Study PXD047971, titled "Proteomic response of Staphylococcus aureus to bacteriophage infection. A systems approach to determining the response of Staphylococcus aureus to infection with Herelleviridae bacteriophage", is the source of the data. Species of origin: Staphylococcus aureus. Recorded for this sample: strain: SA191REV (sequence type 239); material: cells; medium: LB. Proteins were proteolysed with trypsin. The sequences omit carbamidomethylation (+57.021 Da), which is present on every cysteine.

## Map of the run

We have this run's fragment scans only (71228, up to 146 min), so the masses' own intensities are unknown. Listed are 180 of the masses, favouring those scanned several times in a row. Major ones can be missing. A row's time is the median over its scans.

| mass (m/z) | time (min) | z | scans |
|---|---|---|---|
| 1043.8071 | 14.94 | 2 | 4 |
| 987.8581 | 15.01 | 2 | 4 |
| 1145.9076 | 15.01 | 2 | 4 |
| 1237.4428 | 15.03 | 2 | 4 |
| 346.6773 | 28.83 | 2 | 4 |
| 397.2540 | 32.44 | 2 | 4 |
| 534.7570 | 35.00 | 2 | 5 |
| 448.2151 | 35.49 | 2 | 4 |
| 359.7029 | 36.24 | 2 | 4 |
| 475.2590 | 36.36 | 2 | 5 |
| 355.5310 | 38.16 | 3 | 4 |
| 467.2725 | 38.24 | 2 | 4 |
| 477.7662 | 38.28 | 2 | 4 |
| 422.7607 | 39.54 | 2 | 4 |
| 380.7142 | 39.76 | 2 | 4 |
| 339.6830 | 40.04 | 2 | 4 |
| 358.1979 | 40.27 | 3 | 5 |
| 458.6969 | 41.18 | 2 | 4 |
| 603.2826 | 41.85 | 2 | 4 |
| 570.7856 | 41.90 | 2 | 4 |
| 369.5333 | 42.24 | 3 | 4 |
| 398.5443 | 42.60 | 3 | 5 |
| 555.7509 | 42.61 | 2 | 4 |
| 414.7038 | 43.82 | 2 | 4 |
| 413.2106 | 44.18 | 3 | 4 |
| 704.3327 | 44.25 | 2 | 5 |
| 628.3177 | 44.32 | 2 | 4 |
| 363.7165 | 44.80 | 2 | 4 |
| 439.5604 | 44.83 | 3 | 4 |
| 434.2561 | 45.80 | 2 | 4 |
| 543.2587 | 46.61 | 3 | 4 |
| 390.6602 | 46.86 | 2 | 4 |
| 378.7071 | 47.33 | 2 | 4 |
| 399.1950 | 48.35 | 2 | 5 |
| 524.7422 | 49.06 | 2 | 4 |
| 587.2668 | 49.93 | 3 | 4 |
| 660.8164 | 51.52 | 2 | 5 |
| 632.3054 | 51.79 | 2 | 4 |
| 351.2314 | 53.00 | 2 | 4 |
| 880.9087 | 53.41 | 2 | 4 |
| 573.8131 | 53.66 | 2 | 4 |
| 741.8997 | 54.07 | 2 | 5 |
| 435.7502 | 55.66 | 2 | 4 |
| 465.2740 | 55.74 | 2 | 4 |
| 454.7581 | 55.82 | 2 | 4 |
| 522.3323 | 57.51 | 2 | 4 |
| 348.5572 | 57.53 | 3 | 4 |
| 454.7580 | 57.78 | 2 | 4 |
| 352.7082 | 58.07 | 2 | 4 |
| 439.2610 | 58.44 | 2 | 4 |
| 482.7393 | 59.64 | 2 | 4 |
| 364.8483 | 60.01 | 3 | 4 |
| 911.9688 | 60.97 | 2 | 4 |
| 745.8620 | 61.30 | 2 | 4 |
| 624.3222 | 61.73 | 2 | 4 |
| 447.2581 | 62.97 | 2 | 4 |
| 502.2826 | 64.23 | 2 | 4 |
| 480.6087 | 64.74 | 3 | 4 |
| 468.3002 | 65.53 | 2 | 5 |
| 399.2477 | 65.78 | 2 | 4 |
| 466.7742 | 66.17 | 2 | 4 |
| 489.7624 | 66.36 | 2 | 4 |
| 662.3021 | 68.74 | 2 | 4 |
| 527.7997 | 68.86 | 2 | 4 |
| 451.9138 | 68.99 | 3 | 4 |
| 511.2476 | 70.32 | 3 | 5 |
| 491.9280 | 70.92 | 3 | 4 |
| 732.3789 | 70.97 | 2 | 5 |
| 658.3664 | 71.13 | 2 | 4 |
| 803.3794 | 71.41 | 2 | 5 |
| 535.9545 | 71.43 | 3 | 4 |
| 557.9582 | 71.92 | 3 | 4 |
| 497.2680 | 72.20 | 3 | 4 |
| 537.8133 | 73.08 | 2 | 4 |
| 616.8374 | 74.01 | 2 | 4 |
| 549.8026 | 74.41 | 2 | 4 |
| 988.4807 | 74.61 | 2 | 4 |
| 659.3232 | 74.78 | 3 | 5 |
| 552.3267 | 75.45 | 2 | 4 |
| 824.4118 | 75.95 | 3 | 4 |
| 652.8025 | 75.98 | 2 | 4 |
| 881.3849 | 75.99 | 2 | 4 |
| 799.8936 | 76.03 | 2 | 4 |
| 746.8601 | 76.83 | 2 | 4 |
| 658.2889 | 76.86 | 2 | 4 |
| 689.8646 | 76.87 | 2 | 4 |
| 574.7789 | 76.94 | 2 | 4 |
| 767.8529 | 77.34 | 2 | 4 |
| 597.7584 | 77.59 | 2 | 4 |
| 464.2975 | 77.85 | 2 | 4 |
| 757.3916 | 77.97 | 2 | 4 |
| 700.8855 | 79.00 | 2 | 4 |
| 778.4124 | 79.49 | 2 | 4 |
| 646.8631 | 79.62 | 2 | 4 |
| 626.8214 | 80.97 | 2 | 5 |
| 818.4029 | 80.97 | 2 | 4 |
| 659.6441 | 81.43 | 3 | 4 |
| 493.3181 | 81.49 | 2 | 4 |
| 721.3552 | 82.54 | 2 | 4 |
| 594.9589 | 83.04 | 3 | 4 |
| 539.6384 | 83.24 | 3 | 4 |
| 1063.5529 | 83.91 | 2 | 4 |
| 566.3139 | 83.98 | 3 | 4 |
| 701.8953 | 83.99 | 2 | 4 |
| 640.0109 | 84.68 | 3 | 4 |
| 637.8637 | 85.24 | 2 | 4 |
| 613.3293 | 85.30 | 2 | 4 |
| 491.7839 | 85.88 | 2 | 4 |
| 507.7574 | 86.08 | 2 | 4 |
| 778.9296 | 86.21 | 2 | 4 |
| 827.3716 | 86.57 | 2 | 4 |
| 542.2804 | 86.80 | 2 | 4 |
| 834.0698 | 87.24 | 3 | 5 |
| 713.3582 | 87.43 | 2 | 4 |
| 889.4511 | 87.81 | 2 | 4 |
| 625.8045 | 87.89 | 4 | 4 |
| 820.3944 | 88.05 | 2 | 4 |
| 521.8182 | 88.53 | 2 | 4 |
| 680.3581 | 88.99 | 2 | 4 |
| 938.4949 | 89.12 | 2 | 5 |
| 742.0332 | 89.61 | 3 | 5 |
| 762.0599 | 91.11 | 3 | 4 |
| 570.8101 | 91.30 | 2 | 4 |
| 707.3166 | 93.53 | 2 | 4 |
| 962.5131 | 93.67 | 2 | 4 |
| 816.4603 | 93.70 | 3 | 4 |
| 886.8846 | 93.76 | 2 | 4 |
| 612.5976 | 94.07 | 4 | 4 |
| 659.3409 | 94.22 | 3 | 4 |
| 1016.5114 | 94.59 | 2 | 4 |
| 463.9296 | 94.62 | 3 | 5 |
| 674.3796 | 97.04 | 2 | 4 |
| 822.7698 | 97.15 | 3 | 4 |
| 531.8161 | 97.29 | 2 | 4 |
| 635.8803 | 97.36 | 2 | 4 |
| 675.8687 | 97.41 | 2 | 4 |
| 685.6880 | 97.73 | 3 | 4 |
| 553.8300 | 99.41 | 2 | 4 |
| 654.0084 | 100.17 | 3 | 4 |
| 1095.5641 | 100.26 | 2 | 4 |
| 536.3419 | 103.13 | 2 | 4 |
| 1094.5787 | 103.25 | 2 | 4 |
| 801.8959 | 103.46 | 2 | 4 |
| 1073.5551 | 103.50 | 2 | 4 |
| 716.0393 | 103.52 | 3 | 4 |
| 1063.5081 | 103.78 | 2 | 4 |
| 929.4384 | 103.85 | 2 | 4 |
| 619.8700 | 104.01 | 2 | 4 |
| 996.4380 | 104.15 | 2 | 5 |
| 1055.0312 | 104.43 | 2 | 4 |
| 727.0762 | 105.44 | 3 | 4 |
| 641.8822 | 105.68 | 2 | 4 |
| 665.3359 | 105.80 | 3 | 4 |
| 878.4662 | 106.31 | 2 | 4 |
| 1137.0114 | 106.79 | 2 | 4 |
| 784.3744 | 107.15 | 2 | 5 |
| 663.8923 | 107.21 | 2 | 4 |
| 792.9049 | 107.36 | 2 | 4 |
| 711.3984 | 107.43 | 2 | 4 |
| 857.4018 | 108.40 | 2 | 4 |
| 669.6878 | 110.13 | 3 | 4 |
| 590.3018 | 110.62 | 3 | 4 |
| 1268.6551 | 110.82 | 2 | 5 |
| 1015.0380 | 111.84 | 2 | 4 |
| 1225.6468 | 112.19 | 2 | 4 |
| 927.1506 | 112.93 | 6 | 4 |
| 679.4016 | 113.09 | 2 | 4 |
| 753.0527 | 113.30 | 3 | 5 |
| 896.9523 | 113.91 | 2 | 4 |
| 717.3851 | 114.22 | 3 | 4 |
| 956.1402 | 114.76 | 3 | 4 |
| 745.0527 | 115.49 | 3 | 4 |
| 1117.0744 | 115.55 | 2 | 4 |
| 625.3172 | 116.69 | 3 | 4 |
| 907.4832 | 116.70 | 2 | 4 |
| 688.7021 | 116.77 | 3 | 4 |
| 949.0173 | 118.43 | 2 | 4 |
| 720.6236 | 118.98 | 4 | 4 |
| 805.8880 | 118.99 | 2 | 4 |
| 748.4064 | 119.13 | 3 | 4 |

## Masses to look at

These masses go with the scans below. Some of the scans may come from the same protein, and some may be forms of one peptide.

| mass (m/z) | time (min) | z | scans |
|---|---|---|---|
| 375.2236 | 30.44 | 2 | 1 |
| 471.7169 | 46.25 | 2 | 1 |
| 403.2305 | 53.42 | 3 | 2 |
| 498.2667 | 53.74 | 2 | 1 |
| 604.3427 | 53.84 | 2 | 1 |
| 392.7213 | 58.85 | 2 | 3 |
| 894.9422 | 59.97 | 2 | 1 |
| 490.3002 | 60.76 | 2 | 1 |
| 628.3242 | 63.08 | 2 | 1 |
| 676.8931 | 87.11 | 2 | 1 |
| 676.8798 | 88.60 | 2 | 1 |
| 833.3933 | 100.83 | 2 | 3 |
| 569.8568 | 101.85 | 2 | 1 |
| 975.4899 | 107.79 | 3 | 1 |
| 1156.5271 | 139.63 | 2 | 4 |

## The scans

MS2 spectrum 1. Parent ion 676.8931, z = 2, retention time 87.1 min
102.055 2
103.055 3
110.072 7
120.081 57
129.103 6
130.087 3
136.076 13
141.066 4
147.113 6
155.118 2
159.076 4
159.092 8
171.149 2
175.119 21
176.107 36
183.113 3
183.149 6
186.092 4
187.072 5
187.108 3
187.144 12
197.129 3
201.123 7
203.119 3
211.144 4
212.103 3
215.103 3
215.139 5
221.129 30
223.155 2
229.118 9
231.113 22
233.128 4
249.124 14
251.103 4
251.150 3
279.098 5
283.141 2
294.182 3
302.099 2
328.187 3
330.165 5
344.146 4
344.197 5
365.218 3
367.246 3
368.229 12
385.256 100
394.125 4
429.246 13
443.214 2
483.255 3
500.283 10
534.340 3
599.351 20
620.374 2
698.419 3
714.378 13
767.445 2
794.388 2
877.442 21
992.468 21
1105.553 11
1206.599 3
Hits: unknown

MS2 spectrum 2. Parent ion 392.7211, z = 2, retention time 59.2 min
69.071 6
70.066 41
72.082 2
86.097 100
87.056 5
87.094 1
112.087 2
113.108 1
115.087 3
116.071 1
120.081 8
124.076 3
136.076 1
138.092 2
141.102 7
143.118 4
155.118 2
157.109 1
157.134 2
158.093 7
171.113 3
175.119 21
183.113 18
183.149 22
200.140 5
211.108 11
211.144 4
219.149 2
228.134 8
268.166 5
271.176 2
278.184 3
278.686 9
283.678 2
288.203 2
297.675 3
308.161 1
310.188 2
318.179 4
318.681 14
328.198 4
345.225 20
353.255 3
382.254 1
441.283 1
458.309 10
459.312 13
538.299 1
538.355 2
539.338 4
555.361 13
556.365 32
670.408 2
Hits: none found

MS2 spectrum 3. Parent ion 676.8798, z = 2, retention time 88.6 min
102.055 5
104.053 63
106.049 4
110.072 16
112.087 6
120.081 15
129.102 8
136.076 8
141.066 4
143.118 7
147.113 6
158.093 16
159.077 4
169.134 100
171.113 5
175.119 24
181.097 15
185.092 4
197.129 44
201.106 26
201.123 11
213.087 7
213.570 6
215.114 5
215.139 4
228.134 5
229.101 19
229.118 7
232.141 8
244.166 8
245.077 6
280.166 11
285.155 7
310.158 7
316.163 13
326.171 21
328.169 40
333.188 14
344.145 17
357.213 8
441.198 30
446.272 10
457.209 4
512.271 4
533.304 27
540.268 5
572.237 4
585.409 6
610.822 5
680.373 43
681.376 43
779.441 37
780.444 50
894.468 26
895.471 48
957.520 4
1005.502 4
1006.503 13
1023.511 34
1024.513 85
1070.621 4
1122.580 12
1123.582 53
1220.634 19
Hits:
1. NAPDEQLLLAIR - 90%
Identified fragments:
102.06 → imm(E)
112.09 → imm(R-NH3)
158.09 → a2
175.12 → y1
585.41 → y5
1070.62 → y9

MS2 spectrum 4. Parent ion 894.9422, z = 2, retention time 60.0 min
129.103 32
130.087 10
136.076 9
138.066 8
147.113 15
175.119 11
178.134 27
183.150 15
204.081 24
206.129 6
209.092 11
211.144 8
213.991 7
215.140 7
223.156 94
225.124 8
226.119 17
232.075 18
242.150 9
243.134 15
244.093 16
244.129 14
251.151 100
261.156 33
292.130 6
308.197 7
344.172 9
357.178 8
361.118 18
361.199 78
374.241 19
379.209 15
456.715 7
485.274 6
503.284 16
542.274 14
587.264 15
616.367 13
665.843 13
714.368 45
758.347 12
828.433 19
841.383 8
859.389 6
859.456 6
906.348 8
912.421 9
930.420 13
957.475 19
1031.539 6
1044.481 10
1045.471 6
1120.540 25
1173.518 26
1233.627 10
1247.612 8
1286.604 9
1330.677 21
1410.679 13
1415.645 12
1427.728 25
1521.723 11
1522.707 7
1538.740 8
Hits:
1. HLQYSETANELELNK - 99%
Identified fragments:
129.10 → y1-H2O
130.09 → y1-NH3
136.08 → imm(Y)
147.11 → y1
215.14 → int EL-CO
223.16 → a2
225.12 → int EL-H2O
242.15 → int LQ
243.13 → int EL
244.09 → int NE
244.13 → y2-NH3
251.15 → b2
261.16 → y2
292.13 → int QY
357.18 → int NEL
361.20 → b3-H2O
374.24 → y3
379.21 → b3
456.72 → b8-H2O 2+
485.27 → y4-H2O
503.28 → y4
542.27 → b4
587.26 → b10 2+
616.37 → y5
758.35 → b6
841.38 → b7-H2O
859.39 → b7
859.46 → y7
912.42 → b8-H2O
1031.54 → y9
1044.48 → b9
1173.52 → b10
1247.61 → y11
1286.60 → b11
1410.68 → y12
1415.65 → b12
1538.74 → y13

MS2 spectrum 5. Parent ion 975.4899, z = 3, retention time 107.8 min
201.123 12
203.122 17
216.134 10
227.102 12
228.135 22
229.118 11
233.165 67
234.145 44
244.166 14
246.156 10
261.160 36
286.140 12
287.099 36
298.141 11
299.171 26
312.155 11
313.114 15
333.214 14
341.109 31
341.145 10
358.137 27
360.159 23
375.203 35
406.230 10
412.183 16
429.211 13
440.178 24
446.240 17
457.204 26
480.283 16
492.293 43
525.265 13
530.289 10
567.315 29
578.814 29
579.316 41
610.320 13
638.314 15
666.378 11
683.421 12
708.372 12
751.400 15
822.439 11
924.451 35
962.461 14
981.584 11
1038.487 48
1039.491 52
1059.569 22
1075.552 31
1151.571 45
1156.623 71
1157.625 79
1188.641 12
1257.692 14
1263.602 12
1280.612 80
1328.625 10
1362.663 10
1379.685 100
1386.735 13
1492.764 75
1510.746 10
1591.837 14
Hits:
1. VMEYKPDVLLMDLSMPPGESGLIATSK with an M+3 precursor - 90%
Identified fragments:
203.12 → a2
216.13 → y2-H2O
234.15 → y2
312.16 → int PDV
360.16 → b3
406.23 → y4
530.29 → y11 2+
578.81 → y12 2+
579.32 → y12 2+ isotope
962.46 → b8
1059.57 → y11
1075.55 → b9
1156.62 → y12
1157.63 → y12 isotope
1188.64 → b10
1379.69 → b26-NH3 2+

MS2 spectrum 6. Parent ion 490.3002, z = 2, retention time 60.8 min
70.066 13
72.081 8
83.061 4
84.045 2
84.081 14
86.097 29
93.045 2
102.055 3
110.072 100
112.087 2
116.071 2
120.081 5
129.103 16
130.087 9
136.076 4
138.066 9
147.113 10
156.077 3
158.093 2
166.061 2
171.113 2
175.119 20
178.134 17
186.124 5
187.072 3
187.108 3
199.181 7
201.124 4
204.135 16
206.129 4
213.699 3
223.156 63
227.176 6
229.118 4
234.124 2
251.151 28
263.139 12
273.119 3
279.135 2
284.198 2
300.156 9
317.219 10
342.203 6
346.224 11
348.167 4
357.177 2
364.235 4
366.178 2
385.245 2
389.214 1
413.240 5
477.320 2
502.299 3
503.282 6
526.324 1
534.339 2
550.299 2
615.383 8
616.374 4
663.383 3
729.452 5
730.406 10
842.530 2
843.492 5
Hits:
1. HILIGELGK - 99%
Identified fragments:
84.05 → imm(E-H2O)
84.08 → imm(K-NH3)
86.10 → imm(L/I)
102.06 → imm(E)
110.07 → imm(H)
129.10 → y1-H2O
130.09 → y1-NH3
147.11 → y1
171.11 → int IG
186.12 → y2-H2O
187.07 → int GE
187.11 → y2-NH3
199.18 → int IL-CO
204.14 → y2
223.16 → a2
227.18 → int IL
251.15 → b2
284.20 → int LIG
300.16 → int IGE
317.22 → y3
346.22 → b3-H2O
357.18 → int GELG
364.24 → b3
413.24 → int LIGE
477.32 → b4
503.28 → y5
534.34 → b5
663.38 → b6
729.45 → y7
842.53 → y8

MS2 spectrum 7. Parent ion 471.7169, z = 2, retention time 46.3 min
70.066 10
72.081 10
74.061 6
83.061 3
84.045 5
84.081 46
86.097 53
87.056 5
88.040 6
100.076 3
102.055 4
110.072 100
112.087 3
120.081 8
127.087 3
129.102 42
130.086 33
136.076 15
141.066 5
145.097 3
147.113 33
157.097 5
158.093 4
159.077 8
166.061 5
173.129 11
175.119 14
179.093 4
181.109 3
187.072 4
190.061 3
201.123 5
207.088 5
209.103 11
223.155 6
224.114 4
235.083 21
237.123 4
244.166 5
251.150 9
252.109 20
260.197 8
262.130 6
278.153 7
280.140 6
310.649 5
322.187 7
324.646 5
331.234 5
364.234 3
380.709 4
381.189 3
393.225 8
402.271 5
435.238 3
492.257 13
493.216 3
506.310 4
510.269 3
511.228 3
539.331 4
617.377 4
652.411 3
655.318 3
Hits:
1. GETYVDMK - 80%
Identified fragments:
72.08 → imm(V)
74.06 → imm(T)
84.05 → imm(E-H2O)
84.08 → imm(K-NH3)
88.04 → imm(D)
102.06 → imm(E)
129.10 → y1-H2O
130.09 → y1-NH3
136.08 → imm(Y)
147.11 → y1
159.08 → a2
187.07 → b2
278.15 → y2
655.32 → y5
Probable second peptide in the scan: NHSATHLLHAALK, 3+, precursor 471.60. Ions: b2 252.11, y2 260.20, y3 331.23, y4 402.27, b5 511.23, y5 539.33, y6 652.41

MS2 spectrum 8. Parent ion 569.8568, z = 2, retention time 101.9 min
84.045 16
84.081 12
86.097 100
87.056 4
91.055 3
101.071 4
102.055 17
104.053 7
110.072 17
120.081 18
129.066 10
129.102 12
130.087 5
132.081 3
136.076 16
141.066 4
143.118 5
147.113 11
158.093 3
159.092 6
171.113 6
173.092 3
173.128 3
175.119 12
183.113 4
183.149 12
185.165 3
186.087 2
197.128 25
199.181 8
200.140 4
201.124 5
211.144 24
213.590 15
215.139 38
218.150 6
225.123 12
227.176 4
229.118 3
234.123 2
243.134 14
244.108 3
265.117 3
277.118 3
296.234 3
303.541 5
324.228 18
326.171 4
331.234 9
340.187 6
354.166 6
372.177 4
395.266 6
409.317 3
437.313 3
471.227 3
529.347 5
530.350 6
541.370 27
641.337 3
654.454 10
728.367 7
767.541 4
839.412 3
Hits:
1. ELEILPLIAK - 99%
Identified fragments:
84.05 → imm(E-H2O)
84.08 → imm(K-NH3)
86.10 → imm(L/I)
102.06 → a1
129.10 → y1-H2O
130.09 → y1-NH3
147.11 → y1
183.15 → int LP-CO
199.18 → int IL-CO
200.14 → y2-H2O
201.12 → y2-NH3
211.14 → int LP
215.14 → a2
218.15 → y2
225.12 → b2-H2O
227.18 → int IL
243.13 → b2
324.23 → int ILP
331.23 → y3
354.17 → b3-H2O
372.18 → b3
395.27 → int PLIA
437.31 → int ILPL
541.37 → y5
654.45 → y6
767.54 → y7

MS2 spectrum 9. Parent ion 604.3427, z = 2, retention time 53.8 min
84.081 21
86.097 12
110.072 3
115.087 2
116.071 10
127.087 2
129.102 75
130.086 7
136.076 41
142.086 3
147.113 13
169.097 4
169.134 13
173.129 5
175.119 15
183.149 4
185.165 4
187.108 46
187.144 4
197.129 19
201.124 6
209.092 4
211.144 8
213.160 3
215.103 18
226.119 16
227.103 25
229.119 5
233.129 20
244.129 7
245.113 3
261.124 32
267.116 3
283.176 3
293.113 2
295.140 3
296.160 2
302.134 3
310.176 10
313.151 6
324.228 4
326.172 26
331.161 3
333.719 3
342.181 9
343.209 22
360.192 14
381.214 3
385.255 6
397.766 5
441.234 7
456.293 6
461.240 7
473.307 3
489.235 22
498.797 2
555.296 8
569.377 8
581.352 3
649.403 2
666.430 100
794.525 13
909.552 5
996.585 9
Hits:
1. IVIADDHAVVR - 50%
Identified fragments:
86.10 → imm(L/I)
110.07 → imm(H)
175.12 → y1
185.17 → a2
213.16 → b2
581.35 → y5

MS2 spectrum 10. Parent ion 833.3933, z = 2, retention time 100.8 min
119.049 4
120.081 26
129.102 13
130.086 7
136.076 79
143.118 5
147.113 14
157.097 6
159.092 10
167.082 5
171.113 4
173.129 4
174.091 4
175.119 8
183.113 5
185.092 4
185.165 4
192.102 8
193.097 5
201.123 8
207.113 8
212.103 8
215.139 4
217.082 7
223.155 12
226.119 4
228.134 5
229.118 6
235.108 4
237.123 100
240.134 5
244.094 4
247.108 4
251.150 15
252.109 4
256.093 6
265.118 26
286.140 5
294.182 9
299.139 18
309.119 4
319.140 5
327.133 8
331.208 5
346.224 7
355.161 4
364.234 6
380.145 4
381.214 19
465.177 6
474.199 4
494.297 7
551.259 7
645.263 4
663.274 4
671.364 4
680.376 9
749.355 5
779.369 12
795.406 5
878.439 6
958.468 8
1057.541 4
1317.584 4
Hits: no reliable match

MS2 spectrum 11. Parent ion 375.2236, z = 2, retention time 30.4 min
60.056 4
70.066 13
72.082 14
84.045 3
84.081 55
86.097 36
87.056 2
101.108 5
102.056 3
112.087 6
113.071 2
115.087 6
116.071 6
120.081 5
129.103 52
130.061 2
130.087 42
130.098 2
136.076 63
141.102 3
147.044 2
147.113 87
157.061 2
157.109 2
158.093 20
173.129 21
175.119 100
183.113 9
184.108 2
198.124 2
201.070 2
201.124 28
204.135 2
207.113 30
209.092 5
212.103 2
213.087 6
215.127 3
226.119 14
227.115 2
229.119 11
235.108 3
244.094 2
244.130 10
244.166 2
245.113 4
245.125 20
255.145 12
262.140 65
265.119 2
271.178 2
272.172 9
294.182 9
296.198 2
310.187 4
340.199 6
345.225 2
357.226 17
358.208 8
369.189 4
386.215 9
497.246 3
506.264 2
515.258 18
Hits: no peptide assigned

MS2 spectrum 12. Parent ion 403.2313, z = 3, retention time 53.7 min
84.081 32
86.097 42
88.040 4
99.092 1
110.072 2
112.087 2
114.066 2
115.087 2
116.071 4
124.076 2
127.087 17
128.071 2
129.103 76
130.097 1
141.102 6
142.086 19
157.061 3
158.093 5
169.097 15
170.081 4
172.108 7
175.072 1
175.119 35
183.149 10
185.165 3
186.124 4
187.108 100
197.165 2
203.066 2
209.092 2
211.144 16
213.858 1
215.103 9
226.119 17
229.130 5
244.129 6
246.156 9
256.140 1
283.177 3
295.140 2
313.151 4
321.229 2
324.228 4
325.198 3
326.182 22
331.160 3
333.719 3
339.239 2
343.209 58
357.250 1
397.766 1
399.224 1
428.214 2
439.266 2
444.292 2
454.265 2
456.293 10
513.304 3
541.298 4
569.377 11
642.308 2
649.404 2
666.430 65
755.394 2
Hits:
1. IVIADDHAVVR - 60%
Identified fragments:
86.10 → imm(L/I)
88.04 → imm(D)
110.07 → imm(H)
112.09 → imm(R-NH3)
158.09 → y1-NH3
175.12 → y1
185.17 → a2
444.29 → y4
Probable second peptide in the scan: DVSDKPLIPAR, 3+, precursor 404.23. Ions: b2 215.10, y2 246.16, y3 343.21, y4 456.29, y5 569.38, b6 642.31, y6 666.43, b7 755.39

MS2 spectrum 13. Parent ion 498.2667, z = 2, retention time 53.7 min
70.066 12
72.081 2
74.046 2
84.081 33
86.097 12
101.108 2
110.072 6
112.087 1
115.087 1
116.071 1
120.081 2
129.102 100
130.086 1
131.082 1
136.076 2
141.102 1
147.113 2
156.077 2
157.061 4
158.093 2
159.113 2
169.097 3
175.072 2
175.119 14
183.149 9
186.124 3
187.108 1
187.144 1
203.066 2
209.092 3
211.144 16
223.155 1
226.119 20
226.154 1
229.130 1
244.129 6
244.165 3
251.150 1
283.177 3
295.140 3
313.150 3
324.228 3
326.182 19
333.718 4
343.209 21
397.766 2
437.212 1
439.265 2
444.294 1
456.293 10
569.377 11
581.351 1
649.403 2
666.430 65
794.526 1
Hits:
1. IADDHAVVR - 50%
Identified fragments:
72.08 → imm(V)
86.10 → imm(L/I)
110.07 → imm(H)
112.09 → imm(R-NH3)
158.09 → y1-NH3
175.12 → y1
444.29 → y4
581.35 → y5

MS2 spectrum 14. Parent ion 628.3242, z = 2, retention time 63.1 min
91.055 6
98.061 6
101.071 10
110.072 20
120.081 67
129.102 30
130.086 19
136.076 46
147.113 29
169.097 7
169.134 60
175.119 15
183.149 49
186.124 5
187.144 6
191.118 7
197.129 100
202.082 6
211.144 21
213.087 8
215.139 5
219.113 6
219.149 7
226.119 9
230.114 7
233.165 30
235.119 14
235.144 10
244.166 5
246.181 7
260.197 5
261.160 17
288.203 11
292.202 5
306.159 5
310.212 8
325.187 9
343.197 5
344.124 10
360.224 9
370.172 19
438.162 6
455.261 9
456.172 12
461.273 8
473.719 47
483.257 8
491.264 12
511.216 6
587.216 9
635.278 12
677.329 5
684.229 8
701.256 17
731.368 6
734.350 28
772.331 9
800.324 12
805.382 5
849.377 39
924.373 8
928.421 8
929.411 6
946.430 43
Hits: no confident match

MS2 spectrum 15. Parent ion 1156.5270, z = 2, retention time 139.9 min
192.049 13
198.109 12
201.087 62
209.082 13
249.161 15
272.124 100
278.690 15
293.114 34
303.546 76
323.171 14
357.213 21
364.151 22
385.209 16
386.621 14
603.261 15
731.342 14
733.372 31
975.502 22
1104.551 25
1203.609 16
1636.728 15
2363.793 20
Hits:
1. EYM[Oxidation]QVDTPEFDEYM[Oxidation]KKVK - 60%
Identified fragments:
293.11 → b2
1203.61 → y9

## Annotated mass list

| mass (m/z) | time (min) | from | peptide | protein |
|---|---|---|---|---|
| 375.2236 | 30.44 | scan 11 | unknown | - |
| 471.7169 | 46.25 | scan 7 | GETYVDMK (uncertain) | nreC, if the peptide is right |
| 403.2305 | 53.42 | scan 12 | IVIADDHAVVR (uncertain) | nreC, if the peptide is right |
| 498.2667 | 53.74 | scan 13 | IADDHAVVR (uncertain) | nreC, if the peptide is right |
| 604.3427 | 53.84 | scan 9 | IVIADDHAVVR (uncertain) | nreC, if the peptide is right |
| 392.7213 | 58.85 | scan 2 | unknown | - |
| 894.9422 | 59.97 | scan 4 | HLQYSETANELELNK | CAAX protease self-immunity family protein (A0A0U1MRQ5) |
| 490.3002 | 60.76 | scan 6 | HILIGELGK | CAAX protease self-immunity family protein (A0A0U1MRQ5) |
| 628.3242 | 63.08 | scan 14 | unknown | - |
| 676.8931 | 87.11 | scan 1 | unknown | - |
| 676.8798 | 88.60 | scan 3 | NAPDEQLLLAIR | nreC |
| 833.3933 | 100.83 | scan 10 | unknown | - |
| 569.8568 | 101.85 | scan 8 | ELEILPLIAK | nreC |
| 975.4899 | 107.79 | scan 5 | VMEYKPDVLLMDLSMPPGESGLIATSK with an M+3 precursor | nreC |
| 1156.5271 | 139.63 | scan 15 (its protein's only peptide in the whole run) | EYM[Oxidation]QVDTPEFDEYM[Oxidation]KKVK (uncertain) | Phage protein (A0A115E4B1), if the peptide is right (rests on one peptide) |

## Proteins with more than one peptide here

- Scans 3, 5 and 8: 3 peptides of Oxygen regulatory protein NreC (nreC, Q99RN8). These scans cover residues 42-68, 105-116 and 159-168 of its 217 residues. Scans 7, 9, 12 and 13 may belong here too.
- Scans 4 and 6: 2 peptides of CAAX protease self-immunity family protein (BN1321_380152, A0A0U1MRQ5). These scans cover residues 120-134 and 163-171 of its 245 residues.